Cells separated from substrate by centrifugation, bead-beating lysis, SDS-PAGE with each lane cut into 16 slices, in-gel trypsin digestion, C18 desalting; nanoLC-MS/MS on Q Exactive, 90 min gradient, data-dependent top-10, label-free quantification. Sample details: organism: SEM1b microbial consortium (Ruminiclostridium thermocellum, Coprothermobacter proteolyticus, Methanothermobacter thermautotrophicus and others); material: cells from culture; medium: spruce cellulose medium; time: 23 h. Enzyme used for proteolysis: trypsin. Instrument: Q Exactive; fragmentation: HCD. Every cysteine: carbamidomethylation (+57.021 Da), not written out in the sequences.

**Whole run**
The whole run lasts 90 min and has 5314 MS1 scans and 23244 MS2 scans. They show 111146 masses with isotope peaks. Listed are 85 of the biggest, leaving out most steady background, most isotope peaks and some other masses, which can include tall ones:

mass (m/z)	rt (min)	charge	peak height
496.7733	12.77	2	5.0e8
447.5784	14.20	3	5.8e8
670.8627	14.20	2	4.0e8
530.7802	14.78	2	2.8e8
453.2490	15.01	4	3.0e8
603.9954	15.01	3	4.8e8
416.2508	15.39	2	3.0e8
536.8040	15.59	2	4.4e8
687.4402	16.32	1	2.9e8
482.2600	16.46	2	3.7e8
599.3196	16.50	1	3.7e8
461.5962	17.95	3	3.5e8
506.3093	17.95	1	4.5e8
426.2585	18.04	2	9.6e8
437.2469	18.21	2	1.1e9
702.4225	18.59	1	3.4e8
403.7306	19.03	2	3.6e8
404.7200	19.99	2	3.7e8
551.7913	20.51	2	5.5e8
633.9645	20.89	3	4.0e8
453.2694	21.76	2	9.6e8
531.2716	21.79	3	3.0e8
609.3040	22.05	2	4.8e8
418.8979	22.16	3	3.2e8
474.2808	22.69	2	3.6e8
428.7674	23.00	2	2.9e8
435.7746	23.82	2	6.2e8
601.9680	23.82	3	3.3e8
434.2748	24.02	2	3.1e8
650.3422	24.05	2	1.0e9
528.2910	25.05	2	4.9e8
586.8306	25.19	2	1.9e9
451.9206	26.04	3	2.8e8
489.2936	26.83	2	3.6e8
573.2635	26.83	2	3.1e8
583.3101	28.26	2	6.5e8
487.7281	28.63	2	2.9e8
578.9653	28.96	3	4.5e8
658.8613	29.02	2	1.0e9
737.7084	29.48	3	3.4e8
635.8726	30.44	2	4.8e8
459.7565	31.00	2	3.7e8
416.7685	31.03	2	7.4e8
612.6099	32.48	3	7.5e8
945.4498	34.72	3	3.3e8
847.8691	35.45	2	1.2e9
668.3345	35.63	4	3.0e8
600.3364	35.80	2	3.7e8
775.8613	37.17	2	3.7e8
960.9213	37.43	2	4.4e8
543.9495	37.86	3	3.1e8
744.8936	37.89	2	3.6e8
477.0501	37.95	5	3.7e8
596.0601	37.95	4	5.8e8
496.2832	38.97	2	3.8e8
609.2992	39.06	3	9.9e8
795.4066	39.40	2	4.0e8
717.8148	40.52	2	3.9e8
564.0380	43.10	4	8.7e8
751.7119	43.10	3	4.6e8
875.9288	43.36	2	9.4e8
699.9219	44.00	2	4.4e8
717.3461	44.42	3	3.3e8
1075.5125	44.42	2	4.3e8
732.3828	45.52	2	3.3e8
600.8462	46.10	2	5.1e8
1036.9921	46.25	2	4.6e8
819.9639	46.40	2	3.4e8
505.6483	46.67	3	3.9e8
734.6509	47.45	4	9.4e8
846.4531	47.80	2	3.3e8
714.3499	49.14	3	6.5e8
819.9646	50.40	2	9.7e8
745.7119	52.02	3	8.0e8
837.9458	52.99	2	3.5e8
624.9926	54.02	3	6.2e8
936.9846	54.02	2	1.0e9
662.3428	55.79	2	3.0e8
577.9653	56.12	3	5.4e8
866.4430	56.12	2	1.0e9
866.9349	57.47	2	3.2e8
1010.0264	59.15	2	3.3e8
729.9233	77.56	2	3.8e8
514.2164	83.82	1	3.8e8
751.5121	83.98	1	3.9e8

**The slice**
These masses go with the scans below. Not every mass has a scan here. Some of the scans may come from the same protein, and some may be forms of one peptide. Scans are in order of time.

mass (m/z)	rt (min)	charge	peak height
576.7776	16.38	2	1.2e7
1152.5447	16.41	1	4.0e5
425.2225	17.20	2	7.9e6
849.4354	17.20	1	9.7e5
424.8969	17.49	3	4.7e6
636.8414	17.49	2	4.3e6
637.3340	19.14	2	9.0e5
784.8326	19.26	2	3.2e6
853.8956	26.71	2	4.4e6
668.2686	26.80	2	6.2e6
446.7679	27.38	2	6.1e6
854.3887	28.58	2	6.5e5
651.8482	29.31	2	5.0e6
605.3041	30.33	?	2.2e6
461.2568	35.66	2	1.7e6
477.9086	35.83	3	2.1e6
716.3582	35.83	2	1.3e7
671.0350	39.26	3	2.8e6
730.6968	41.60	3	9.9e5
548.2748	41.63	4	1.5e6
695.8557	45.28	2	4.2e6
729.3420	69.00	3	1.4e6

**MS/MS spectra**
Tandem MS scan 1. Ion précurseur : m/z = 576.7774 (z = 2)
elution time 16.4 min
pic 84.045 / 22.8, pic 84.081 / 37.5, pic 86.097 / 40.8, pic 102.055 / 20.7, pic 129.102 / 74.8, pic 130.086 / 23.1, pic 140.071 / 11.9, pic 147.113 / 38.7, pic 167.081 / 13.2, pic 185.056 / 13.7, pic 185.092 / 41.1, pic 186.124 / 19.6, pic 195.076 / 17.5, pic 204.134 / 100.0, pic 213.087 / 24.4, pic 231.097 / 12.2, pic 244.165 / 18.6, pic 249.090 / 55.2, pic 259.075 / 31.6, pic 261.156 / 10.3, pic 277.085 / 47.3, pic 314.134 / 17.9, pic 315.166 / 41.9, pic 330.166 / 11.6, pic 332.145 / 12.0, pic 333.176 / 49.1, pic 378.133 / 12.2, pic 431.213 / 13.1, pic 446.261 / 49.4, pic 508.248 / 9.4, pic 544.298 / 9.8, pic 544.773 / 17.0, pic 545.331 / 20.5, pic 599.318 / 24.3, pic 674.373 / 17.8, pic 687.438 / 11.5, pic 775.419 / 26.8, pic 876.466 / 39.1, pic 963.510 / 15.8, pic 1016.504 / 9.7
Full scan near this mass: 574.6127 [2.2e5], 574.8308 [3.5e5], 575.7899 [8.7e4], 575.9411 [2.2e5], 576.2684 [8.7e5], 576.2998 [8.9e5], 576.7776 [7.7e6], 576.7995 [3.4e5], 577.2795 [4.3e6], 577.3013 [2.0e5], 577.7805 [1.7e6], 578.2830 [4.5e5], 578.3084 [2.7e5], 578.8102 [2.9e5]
Rank 1: M[Oxidation]ETTEVIEGK (confidence 99%)
Peak assignments: y1 +K at 147.113, y2 +G at 204.134, y3 +E at 333.176, y4 +I at 446.261, y5 +V at 545.331, y6 +E at 674.373, y7 +T at 775.419, y8 +T at 876.466, b2 +M[Oxidation]E at 277.085, b3 +T at 378.133, y1-H2O at 129.102, y1-NH3 at 130.086, y2-H2O at 186.124, y3-H2O at 315.166, b2-CH4SO at 213.087, b2-H2O at 259.075, b3-CH4SO at 314.134, a2 at 249.090, parent-CH4SO^2 at 544.773, int. ET at 231.097, int. TEV at 330.166, int. ETT at 332.145, int. TTEV at 431.213, imm(E-H2O) at 84.045, imm(K-NH3) at 84.081, imm(L/I) at 86.097, imm(E) at 102.055

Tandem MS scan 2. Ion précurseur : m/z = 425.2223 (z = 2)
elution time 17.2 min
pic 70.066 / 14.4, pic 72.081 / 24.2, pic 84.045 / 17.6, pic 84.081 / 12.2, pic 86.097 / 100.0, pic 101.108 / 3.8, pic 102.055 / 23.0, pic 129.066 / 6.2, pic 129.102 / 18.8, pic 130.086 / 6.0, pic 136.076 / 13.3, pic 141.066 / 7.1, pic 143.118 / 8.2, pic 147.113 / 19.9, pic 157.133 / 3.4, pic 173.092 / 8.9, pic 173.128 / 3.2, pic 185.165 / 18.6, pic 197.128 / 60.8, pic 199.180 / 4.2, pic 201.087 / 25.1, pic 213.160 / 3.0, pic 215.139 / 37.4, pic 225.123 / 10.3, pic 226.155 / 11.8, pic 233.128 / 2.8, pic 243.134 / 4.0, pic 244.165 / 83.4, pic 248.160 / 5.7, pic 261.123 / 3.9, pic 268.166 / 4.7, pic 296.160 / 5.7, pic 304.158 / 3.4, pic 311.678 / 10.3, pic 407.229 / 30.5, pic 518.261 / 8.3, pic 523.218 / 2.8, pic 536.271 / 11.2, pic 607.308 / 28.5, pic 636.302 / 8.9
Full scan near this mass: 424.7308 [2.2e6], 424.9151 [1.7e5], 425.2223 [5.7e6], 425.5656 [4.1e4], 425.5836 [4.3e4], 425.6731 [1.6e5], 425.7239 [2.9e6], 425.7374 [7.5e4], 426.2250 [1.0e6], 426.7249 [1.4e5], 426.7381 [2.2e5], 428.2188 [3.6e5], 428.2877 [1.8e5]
Rank 1: ELAEYPK (confidence 90%)
Peak assignments: y1 +K at 147.113, y2 +P at 244.165, y3 +Y at 407.229, y4 +E at 536.271, y5 +A at 607.308, y5^2 at 304.158, b2 +EL at 243.134, y1-H2O at 129.102, y1-NH3 at 130.086, y2-H2O at 226.155, y4-H2O at 518.261, b2-H2O at 225.123, b3-H2O at 296.160, a1 at 102.055, a2 at 215.139, int. AE-CO at 173.092, int. AE at 201.087, int. YP-CO at 233.128, int. YP at 261.123, imm(P) at 70.066, imm(E-H2O) at 84.045, imm(K-NH3) at 84.081, imm(L/I) at 86.097, imm(K) at 101.108, imm(Y) at 136.076

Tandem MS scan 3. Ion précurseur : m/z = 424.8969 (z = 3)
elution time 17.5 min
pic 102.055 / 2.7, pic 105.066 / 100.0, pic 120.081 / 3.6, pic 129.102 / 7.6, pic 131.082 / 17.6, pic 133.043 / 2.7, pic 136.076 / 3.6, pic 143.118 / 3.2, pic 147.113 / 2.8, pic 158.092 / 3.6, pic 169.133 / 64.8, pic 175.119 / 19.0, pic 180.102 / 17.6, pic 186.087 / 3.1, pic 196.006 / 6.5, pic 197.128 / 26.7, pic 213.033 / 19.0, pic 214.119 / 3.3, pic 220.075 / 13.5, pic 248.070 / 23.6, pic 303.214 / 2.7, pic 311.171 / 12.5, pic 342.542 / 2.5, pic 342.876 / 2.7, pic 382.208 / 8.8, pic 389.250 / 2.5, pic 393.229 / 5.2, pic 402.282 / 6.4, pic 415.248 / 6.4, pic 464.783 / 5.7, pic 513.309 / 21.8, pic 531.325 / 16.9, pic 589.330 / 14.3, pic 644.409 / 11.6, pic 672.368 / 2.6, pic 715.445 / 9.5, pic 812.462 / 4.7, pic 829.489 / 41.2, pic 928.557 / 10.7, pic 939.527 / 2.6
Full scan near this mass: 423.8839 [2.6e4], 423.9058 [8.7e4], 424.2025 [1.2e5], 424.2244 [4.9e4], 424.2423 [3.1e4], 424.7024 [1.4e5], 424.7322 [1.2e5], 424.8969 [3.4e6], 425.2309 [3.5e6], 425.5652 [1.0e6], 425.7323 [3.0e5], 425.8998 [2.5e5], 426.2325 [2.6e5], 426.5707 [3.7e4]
Rank 1: SCPVNAIEVKR (confidence 99%)
Peak assignments: y1 +R at 175.119, y2 +K at 303.214, y3 +V at 402.282, y4 +E at 531.325, y5 +I at 644.409, y6 +A at 715.445, y7 +N at 829.489, y7^2 at 415.248, y8 +V at 928.557, y8^2 at 464.783, y9^2 +P at 513.309, y9^3 at 342.542, b2 +SC at 248.070, y1-NH3 at 158.092, y7-NH3 at 812.462, a2 at 220.075, int. PVN at 311.171, int. PVNA at 382.208, imm(E) at 102.055, imm(C(cam)) at 133.043, y9^3+i at 342.876

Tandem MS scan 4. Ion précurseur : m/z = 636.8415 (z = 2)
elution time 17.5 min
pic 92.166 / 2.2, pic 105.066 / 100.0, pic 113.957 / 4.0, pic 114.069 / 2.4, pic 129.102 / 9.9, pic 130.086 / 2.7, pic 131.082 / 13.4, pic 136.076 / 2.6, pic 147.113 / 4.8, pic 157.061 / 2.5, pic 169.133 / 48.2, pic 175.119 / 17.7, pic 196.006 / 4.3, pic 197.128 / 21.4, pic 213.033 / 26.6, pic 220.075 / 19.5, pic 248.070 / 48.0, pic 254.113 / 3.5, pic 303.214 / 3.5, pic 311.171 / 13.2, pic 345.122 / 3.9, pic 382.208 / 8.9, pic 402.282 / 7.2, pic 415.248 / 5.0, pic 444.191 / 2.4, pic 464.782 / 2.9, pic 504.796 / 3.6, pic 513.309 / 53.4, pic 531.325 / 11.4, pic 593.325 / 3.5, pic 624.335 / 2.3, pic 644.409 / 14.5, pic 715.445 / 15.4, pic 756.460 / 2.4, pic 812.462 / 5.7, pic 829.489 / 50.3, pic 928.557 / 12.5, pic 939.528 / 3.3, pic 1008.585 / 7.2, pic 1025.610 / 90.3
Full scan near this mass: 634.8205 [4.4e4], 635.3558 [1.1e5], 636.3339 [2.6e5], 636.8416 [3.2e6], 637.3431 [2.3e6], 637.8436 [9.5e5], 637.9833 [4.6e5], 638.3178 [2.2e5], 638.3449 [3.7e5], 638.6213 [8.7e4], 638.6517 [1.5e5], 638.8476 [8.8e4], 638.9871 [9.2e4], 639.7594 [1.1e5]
The same neutral mass as scan 3, in a different charge state and at about the same time. Recurring here: scan 3's y4, y5, y6, y7, y7^2, y8, y8^2 and y9^2.
Rank 1: SCPVNAIEVKR (confidence 99%)
Peak assignments: y1 +R at 175.119, y2 +K at 303.214, y3 +V at 402.282, y4 +E at 531.325, y5 +I at 644.409, y6 +A at 715.445, y7 +N at 829.489, y7^2 at 415.248, y8 +V at 928.557, y8^2 at 464.782, y9 +P at 1025.610, y9^2 at 513.309, y10^2 +C at 593.325, b2 +SC at 248.070, b3 +P at 345.122, b4 +V at 444.191, y7-NH3 at 812.462, y9-NH3 at 1008.585, y9-NH3^2 at 504.796, a2 at 220.075, int. PV-CO at 169.133, int. PV at 197.128, int. PVN at 311.171, int. PVNA at 382.208, int. PVNAIE at 624.335

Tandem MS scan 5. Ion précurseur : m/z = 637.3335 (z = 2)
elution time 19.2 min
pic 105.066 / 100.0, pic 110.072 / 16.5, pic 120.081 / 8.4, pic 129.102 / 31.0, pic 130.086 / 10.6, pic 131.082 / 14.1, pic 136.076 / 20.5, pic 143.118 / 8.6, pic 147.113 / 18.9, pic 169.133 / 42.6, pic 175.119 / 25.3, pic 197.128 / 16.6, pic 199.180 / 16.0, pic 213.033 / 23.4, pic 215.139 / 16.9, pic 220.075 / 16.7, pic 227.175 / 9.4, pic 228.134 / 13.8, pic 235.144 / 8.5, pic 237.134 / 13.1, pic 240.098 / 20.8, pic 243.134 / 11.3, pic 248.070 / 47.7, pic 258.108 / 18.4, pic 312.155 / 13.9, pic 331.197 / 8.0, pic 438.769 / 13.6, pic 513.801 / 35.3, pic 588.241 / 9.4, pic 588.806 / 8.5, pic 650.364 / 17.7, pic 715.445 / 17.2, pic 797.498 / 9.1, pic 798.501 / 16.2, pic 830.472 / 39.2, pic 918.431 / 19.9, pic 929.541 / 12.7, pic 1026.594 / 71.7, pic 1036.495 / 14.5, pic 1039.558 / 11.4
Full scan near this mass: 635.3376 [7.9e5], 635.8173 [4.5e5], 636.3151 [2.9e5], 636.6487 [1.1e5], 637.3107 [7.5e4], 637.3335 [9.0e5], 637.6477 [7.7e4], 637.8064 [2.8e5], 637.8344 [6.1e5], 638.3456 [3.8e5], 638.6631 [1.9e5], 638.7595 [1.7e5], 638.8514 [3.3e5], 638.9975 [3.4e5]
Rank 1: SCPVDAIEVKR (confidence 99%)
Peak assignments: y1 +R at 175.119, y6 at 715.445, y7 +D at 830.472, y8 +V at 929.541, y9 +P at 1026.594, y9^2 at 513.801, b2 +SC at 248.070, a2 at 220.075, int. PVD at 312.155

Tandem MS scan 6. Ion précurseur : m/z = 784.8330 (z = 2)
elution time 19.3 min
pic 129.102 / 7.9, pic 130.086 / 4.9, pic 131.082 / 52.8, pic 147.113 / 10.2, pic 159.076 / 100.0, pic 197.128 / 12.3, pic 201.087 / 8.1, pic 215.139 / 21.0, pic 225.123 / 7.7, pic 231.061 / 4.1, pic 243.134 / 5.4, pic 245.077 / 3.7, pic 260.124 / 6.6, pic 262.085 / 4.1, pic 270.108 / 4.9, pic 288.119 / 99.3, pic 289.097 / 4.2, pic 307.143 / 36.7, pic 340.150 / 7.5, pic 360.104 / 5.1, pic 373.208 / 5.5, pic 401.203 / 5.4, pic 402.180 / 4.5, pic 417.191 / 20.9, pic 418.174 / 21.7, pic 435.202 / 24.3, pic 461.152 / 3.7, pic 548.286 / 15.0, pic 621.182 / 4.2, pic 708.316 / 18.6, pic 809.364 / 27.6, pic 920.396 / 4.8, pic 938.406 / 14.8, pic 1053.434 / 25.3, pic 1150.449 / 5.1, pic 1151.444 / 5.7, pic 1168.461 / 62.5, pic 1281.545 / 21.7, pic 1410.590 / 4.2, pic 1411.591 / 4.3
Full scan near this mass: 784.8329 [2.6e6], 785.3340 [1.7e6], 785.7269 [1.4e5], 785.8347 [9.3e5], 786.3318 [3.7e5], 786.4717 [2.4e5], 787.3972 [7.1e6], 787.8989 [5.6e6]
Rank 1: SAEIDDETCIQCK (confidence 99%)
Peak assignments: y1 +K at 147.113, y2 +C at 307.143, y3 +Q at 435.202, y4 +I at 548.286, y5 +C at 708.316, y6 +T at 809.364, y7 +E at 938.406, y8 +D at 1053.434, y9 +D at 1168.461, y10 +I at 1281.545, y11 +E at 1410.590, b2 +SA at 159.076, b3 +E at 288.119, b4 +I at 401.203, y1-H2O at 129.102, y1-NH3 at 130.086, y3-H2O at 417.191, y3-NH3 at 418.174, y7-H2O at 920.396, y9-H2O at 1150.449, y9-NH3 at 1151.444, b3-H2O at 270.108, a2 at 131.082, a3 at 260.124, a4 at 373.208, int. AE at 201.087, int. EI-CO at 215.139, int. EI-H2O at 225.123, int. DD at 231.061, int. EI at 243.134, int. DE at 245.077, int. TC at 262.085, int. QC at 289.097, int. DDE at 360.104, int. CIQ at 402.180, int. DDET at 461.152, y11+i at 1411.591

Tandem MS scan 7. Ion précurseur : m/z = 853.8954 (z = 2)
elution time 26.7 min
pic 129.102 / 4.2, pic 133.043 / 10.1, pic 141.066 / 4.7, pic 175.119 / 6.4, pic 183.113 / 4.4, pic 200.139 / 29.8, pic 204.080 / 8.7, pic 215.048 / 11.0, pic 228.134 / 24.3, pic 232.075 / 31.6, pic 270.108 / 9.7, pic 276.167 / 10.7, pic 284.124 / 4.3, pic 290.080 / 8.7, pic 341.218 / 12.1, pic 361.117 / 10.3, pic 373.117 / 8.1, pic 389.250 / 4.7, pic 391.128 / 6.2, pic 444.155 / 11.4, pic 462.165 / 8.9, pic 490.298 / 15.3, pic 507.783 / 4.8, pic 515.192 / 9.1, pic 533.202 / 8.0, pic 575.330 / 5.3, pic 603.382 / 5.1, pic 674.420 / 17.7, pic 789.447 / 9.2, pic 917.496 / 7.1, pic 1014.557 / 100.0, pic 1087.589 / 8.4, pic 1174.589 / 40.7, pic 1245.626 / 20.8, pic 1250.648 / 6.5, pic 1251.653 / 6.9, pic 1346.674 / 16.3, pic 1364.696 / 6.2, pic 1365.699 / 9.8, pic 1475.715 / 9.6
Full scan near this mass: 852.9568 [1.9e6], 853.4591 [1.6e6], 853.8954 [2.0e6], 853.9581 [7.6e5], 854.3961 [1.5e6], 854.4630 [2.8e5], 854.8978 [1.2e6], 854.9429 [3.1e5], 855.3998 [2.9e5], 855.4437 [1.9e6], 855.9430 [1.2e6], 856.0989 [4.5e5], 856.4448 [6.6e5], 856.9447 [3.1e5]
Rank 1: ACETACPQDAITITR (confidence 99%)
Peak assignments: y1 +R at 175.119, y2 +T at 276.167, y3 +I at 389.250, y4 +T at 490.298, y5 +I at 603.382, y6 +A at 674.420, y7 +D at 789.447, y9 +PQ at 1014.557, y9^2 at 507.783, y10 +C at 1174.589, y11 +A at 1245.626, y12 +T at 1346.674, y13 +E at 1475.715, b2 +AC at 232.075, b3 +E at 361.117, b4 +T at 462.165, b5 +A at 533.202, b4-H2O at 444.155, b5-H2O at 515.192, a2 at 204.080, int. CE at 290.080, int. CET-H2O at 373.117, int. CET at 391.128, imm(C(cam)) at 133.043

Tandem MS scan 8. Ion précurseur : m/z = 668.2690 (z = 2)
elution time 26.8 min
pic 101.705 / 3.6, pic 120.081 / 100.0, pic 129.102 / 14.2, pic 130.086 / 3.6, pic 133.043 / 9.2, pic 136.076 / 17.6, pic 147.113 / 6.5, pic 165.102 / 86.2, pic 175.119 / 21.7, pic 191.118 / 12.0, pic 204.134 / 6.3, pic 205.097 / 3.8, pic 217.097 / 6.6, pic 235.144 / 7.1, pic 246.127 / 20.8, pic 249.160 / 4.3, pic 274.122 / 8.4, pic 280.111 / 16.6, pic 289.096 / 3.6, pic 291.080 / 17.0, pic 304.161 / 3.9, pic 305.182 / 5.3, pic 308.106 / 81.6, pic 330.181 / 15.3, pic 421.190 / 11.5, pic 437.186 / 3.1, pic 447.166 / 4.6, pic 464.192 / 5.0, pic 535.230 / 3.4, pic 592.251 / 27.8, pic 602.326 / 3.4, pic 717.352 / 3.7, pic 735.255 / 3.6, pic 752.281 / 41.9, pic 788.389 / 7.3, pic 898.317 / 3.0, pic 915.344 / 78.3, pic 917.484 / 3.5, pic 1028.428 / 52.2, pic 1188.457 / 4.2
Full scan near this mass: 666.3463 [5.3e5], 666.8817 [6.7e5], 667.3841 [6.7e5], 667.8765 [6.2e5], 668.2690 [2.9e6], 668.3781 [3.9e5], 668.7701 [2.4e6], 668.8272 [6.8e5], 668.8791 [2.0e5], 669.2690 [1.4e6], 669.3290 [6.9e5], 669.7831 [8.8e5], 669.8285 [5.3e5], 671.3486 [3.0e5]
Rank 1: FCIYCGACER (confidence 99%)
Peak assignments: y1 +R at 175.119, y2 +E at 304.161, y3 +C at 464.192, y4 +A at 535.230, y5 +G at 592.251, y6 +C at 752.281, y7 +Y at 915.344, y8 +I at 1028.428, y9 +C at 1188.457, b2 +FC at 308.106, b3 +I at 421.190, y3-NH3 at 447.166, y6-NH3 at 735.255, y7-NH3 at 898.317, a2 at 280.111, int. CI-CO at 246.127, int. CI at 274.122, int. CGA at 289.096, int. CIY at 437.186, imm(F) at 120.081, imm(C(cam)) at 133.043, imm(Y) at 136.076

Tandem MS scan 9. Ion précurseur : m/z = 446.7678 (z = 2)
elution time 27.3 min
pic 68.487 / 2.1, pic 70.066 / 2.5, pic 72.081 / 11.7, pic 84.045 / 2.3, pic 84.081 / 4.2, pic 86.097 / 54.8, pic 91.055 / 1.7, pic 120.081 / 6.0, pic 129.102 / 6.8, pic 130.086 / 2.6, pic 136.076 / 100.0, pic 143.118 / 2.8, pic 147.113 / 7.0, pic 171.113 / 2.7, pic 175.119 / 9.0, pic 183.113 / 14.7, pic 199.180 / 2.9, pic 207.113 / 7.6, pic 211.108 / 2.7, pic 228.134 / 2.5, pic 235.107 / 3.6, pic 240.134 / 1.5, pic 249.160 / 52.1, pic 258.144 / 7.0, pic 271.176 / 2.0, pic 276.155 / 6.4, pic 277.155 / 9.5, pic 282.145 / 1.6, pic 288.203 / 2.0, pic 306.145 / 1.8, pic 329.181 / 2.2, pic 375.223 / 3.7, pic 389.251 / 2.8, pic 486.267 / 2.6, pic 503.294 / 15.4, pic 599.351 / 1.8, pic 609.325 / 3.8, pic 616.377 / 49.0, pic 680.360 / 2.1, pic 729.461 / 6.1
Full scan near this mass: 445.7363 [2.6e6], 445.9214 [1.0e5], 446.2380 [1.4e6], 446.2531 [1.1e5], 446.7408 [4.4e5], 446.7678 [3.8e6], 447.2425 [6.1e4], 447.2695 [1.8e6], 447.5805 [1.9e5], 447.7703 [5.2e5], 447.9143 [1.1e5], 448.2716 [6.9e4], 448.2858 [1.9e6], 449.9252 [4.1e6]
Rank 1: YIINTLR (confidence 95%)
Peak assignments: y1 +R at 175.119, y2 +L at 288.203, y3 +T at 389.251, y4 +N at 503.294, y5 +I at 616.377, y6 +I at 729.461, b2 +YI at 277.155, y2-NH3 at 271.176, y5-NH3 at 599.351, b4-H2O at 486.267, a2 at 249.160, int. IN at 228.134, int. INT at 329.181, imm(L/I) at 86.097, imm(Y) at 136.076

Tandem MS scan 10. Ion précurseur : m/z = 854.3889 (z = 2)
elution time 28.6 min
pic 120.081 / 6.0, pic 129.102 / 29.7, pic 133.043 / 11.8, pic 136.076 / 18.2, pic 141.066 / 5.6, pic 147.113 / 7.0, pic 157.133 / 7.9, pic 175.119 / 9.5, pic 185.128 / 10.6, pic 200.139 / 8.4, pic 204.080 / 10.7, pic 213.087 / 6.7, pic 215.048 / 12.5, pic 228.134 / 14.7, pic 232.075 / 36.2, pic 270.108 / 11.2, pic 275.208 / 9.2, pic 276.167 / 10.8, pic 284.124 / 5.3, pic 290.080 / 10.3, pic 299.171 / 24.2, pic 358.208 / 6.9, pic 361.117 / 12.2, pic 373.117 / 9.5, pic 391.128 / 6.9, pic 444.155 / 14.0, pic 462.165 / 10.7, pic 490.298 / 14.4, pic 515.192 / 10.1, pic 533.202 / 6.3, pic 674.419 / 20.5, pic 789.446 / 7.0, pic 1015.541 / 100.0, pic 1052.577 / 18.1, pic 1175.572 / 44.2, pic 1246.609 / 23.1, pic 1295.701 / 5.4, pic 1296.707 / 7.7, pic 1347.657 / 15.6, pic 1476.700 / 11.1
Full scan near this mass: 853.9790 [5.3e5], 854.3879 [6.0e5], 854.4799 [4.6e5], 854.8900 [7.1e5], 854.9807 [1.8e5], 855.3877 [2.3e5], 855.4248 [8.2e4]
Relative to scan 7, this peptide measures about 0.99 Da heavier. Shared peaks include that scan's b3, b4, b5, y1, y2, y4, y6 and y7. Moved by the same mass: that scan's y9 to 1015.541, y10 to 1175.572, y11 to 1246.609, y12 to 1347.657, y13 to 1476.700.
Rank 1: ACETACPQ[Deamidated]DAITITR (confidence 98%)
Peak assignments: y1 +R at 175.119, y2 +T at 276.167, y4 +TI at 490.298, y6 +AI at 674.419, y7 +D at 789.446, y9 +PQ[Deamidated] at 1015.541, y10 +C at 1175.572, y11 +A at 1246.609, y12 +T at 1347.657, y13 +E at 1476.700, b2 +AC at 232.075, b3 +E at 361.117, b4 +T at 462.165, b5 +A at 533.202, b4-H2O at 444.155, b5-H2O at 515.192, a2 at 204.080, int. AI-CO at 157.133, int. AI at 185.128, int. CE at 290.080, int. CET-H2O at 373.117, int. CET at 391.128, imm(C(cam)) at 133.043

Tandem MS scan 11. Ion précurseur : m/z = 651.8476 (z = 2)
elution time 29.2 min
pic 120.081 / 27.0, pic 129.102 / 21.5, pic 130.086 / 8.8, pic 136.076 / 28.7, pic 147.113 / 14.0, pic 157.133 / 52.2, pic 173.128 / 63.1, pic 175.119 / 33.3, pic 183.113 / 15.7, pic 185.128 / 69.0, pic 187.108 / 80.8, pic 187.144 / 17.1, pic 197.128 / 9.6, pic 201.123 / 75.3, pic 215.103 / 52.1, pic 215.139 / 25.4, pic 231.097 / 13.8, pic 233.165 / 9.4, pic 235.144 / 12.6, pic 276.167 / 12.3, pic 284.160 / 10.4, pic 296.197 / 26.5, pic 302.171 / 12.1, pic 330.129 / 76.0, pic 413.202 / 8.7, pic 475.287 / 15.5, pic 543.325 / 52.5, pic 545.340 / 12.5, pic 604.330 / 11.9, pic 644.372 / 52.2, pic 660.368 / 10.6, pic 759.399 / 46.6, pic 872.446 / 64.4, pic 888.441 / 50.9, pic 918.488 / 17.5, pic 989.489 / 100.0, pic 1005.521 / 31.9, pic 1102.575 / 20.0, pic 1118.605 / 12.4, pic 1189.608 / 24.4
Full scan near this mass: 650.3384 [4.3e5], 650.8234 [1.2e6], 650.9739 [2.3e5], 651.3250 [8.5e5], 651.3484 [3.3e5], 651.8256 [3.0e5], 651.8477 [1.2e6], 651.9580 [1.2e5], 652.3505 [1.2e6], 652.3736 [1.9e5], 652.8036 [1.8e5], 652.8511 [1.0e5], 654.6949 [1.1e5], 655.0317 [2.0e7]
Rank 1: ISITEDTPGITR (confidence 99%)
Peak assignments: y1 +R at 175.119, y2 +T at 276.167, y5 +PGI at 543.325, y6 +T at 644.372, y7 +D at 759.399, y8 +E at 888.441, y9 +T at 989.489, y10 +I at 1102.575, y11 +S at 1189.608, b2 +IS at 201.123, b2-H2O at 183.113, b3-H2O at 296.197, a2 at 173.128, int. IT-CO at 187.144, int. IT-H2O at 197.128, int. IT at 215.139, int. TE at 231.097, int. SIT-H2O at 284.160, int. SIT at 302.171

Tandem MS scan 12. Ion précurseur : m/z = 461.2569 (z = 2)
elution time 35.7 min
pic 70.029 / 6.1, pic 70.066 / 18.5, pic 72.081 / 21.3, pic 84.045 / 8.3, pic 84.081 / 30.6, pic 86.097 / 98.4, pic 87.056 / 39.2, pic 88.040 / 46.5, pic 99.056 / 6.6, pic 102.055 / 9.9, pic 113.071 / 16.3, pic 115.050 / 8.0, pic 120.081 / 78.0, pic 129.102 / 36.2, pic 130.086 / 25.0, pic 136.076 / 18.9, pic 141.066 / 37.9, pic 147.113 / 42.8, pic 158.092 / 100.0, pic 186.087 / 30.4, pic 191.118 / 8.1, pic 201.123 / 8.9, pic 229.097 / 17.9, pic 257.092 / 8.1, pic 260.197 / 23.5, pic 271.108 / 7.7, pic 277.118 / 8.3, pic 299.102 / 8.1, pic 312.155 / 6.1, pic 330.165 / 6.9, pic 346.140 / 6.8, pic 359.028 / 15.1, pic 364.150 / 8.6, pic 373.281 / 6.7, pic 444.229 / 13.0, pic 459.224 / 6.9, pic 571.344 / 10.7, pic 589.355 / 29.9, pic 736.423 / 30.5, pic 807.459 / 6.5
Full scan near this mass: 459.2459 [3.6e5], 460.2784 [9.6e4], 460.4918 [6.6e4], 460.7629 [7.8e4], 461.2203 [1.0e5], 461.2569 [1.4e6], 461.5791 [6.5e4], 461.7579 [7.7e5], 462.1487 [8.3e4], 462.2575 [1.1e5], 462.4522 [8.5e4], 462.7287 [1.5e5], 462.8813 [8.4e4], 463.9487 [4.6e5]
Rank 1: NAFESLLK (confidence 90%)
Peak assignments: y1 +K at 147.113, y2 +L at 260.197, y3 +L at 373.281, y5 +ES at 589.355, y6 +F at 736.423, y7 +A at 807.459, b2 +NA at 186.087, y1-H2O at 129.102, y1-NH3 at 130.086, y5-H2O at 571.344, a1 at 87.056, a2 at 158.092, int. SL at 201.123, int. FE at 277.118, int. ESL-H2O at 312.155, int. ESL at 330.165, int. FES-H2O at 346.140, int. FES at 364.150, imm(E-H2O) at 84.045, imm(K-NH3) at 84.081, imm(L/I) at 86.097, imm(E) at 102.055, imm(F) at 120.081

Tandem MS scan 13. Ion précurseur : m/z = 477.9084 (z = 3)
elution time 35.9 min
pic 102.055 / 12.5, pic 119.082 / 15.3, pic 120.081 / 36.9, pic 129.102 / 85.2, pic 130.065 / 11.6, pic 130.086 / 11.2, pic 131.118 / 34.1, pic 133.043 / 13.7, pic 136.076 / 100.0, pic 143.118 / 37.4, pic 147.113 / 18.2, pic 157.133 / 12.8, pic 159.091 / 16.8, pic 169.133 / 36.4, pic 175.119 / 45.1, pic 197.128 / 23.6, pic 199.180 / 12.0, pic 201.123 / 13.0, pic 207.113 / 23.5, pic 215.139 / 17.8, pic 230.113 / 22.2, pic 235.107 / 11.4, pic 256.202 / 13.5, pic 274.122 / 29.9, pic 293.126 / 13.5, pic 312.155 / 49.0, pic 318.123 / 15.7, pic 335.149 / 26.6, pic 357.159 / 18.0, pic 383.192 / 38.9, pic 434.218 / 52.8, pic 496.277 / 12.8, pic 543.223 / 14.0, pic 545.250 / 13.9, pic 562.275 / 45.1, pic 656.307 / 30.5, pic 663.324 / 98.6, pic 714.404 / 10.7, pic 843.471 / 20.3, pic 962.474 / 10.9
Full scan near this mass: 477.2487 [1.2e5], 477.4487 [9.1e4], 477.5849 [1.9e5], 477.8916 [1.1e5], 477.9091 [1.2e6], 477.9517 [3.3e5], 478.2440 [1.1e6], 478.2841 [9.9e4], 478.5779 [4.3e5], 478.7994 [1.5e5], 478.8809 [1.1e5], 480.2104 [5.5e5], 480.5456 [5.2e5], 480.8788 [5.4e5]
Rank 1: ICPVDAITQVCR (confidence 99%)
Peak assignments: y1 +R at 175.119, y2 +C at 335.149, y3 +V at 434.218, y4 +Q at 562.275, y5 +T at 663.324, y8 +DAI at 962.474, b2 +IC at 274.122, b6 at 656.307, y2-NH3 at 318.123, y4-NH3 at 545.250, int. PVD at 312.155, int. CPV at 357.159, int. PVDA at 383.192, int. PVDAI at 496.277, imm(C(cam)) at 133.043

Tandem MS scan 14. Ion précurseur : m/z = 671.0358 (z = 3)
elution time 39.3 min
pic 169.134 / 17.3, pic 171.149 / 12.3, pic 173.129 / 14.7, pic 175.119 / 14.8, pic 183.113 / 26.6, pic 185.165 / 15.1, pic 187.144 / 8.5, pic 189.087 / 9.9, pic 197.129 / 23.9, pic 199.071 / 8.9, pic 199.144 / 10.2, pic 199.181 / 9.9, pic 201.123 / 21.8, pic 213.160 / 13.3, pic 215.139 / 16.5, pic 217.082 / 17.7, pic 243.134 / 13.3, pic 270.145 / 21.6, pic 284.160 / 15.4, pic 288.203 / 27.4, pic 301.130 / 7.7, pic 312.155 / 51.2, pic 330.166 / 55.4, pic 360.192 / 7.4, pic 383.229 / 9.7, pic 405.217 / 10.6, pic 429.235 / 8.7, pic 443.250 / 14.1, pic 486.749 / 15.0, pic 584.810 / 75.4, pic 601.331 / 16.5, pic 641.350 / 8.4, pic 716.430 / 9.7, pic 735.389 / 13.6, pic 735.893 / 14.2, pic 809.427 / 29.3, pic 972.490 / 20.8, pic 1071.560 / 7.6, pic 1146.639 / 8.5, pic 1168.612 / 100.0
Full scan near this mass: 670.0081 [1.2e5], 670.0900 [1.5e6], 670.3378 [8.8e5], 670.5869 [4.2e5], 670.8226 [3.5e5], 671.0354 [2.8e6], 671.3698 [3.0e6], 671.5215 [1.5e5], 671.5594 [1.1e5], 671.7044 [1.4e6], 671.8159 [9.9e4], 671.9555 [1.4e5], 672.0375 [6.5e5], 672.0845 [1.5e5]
Rank 1: unknown

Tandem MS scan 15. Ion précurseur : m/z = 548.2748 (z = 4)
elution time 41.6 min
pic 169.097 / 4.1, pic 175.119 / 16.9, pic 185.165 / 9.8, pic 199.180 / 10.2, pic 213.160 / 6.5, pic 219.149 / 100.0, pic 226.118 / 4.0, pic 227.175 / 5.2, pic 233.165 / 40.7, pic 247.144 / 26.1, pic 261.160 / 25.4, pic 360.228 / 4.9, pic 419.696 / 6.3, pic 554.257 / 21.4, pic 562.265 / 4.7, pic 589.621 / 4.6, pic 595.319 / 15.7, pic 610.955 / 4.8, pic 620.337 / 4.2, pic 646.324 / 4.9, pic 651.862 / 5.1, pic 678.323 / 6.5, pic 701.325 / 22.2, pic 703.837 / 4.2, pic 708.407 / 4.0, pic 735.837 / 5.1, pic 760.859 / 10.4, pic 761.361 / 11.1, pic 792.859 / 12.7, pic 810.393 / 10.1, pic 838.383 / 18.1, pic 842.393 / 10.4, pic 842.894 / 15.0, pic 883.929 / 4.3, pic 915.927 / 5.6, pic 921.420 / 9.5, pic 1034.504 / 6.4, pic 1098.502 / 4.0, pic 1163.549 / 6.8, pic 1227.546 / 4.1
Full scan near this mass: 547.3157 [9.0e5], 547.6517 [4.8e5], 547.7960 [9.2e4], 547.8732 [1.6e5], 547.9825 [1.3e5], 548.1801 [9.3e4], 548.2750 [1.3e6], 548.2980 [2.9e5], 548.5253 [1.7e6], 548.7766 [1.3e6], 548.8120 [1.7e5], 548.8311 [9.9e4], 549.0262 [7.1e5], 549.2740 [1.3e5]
Rank 1: FVLFIN[Deamidated]DKELMHFSYER at M+1 (confidence 85%)
Peak assignments: y1 +R at 175.119, y4 +SYE at 554.257, y5 +F at 701.325, y6 +H at 838.383, y6^2 at 419.696, b2 +FV at 247.144, b3 +L at 360.228, a2 at 219.149, int. VL-CO at 185.165, int. VL at 213.160, int. LF-CO at 233.165, int. LF at 261.160

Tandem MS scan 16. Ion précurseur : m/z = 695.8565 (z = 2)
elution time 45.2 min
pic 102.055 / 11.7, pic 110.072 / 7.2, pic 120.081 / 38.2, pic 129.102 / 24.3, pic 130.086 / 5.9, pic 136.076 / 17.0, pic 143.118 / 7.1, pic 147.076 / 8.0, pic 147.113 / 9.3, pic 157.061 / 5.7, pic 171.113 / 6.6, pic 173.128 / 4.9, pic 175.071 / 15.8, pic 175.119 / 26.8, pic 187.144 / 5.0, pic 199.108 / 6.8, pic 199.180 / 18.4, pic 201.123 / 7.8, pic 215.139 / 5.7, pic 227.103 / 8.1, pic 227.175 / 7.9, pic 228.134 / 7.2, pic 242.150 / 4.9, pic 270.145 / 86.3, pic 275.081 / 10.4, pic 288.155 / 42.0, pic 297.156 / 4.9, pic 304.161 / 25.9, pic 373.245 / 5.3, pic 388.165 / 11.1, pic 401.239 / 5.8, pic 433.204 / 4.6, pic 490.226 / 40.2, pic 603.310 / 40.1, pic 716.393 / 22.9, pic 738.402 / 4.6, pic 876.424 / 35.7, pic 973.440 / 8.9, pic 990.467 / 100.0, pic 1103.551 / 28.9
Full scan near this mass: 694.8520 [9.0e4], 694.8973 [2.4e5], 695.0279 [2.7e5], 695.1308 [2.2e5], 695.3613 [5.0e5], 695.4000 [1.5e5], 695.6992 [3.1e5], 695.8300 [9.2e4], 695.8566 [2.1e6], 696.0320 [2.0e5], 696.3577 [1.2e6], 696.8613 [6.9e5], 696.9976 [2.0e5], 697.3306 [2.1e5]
Rank 1: SSLINCILGEER (confidence 99%)
Peak assignments: y1 +R at 175.119, y2 +E at 304.161, y3 +E at 433.204, y4 +G at 490.226, y5 +L at 603.310, y6 +I at 716.393, y7 +C at 876.424, y8 +N at 990.467, y9 +I at 1103.551, b2 +SS at 175.071, b3 +L at 288.155, b4 +I at 401.239, y8-NH3 at 973.440, b2-H2O at 157.061, b3-H2O at 270.145, a2 at 147.076, a4 at 373.245, int. LG-CO at 143.118, int. LG at 171.113, int. SL-CO at 173.128, int. LI-CO at 199.180, int. SL at 201.123, int. LI at 227.175, int. IN at 228.134, int. NC at 275.081, int. INC at 388.165, imm(E) at 102.055

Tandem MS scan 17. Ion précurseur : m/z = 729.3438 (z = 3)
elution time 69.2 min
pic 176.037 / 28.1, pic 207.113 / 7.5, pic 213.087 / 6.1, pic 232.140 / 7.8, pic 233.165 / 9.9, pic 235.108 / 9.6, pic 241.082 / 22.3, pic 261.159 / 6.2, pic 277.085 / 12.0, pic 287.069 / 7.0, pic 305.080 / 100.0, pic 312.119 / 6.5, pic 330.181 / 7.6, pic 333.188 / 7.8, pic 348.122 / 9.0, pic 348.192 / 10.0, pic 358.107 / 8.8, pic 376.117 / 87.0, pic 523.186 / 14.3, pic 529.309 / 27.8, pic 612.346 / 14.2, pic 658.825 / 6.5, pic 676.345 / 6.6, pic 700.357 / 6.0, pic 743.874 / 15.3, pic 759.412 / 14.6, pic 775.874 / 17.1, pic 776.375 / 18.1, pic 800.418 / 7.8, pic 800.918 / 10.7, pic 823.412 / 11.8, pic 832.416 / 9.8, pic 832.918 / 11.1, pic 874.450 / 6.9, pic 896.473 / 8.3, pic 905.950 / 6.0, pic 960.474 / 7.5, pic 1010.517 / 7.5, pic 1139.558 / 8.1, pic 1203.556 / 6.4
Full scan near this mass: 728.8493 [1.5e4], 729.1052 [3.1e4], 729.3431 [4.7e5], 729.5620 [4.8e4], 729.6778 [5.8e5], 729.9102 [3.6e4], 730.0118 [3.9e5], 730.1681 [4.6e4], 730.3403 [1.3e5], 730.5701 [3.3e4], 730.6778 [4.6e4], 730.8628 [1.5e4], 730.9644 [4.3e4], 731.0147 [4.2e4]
Rank 1: no confident match

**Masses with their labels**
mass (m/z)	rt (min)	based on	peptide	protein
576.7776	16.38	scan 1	M[Oxidation]ETTEVIEGK	4Fe-4S binding protein (A0A7J4MXD8)
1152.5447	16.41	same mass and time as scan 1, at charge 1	M[Oxidation]ETTEVIEGK	4Fe-4S binding protein (A0A7J4MXD8)
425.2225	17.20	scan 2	ELAEYPK	4Fe-4S binding protein (A0A7J4MXD8)
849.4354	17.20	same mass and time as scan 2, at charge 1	ELAEYPK	4Fe-4S binding protein (A0A7J4MXD8)
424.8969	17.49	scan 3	SCPVNAIEVKR	a variant or close relative of 4Fe-4S binding protein (A0A7J4MXD8)
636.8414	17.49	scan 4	SCPVNAIEVKR	a variant or close relative of 4Fe-4S binding protein (A0A7J4MXD8)
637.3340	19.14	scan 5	SCPVDAIEVKR	4Fe-4S binding protein (A0A7J4MXD8)
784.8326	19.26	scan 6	SAEIDDETCIQCK	4Fe-4S binding protein (A0A7J4MXD8)
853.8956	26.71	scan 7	ACETACPQDAITITR	4Fe-4S binding protein (A0A7J4MXD8)
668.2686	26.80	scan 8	FCIYCGACER	4Fe-4S binding protein (A0A7J4MXD8)
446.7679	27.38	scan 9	YIINTLR	engA
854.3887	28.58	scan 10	ACETACPQ[Deamidated]DAITITR	4Fe-4S binding protein (A0A7J4MXD8)
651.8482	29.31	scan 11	ISITEDTPGITR	engA
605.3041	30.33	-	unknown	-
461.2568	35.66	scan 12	NAFESLLK	4Fe-4S binding protein (A0A7J4MXD8)
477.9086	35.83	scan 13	ICPVDAITQVCR	4Fe-4S binding protein (A0A7J4MXD8)
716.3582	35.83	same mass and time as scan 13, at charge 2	ICPVDAITQVCR	4Fe-4S binding protein (A0A7J4MXD8)
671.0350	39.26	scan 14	unknown	-
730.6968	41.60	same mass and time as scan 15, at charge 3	FVLFIN[Deamidated]DKELMHFSYER at M+1	engA
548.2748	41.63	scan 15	FVLFIN[Deamidated]DKELMHFSYER at M+1	engA
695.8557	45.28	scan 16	SSLINCILGEER	engA
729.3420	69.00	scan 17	unknown	-

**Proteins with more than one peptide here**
- Scans 1, 2, 3, 4, 5, 6, 7, 8, 10, 12 and 13: 9 peptides of 4Fe-4S binding protein (HA285_05495, A0A7J4MXD8, Methanothermobacter thermautotrophicus) or of its close relatives.
- Scans 9, 11, 15 and 16: 4 peptides of GTPase Der (engA, L7VQ97, Thermoclostridium stercorarium). These scans cover residues 28-39, 191-202 and 397-420 of its 440 residues.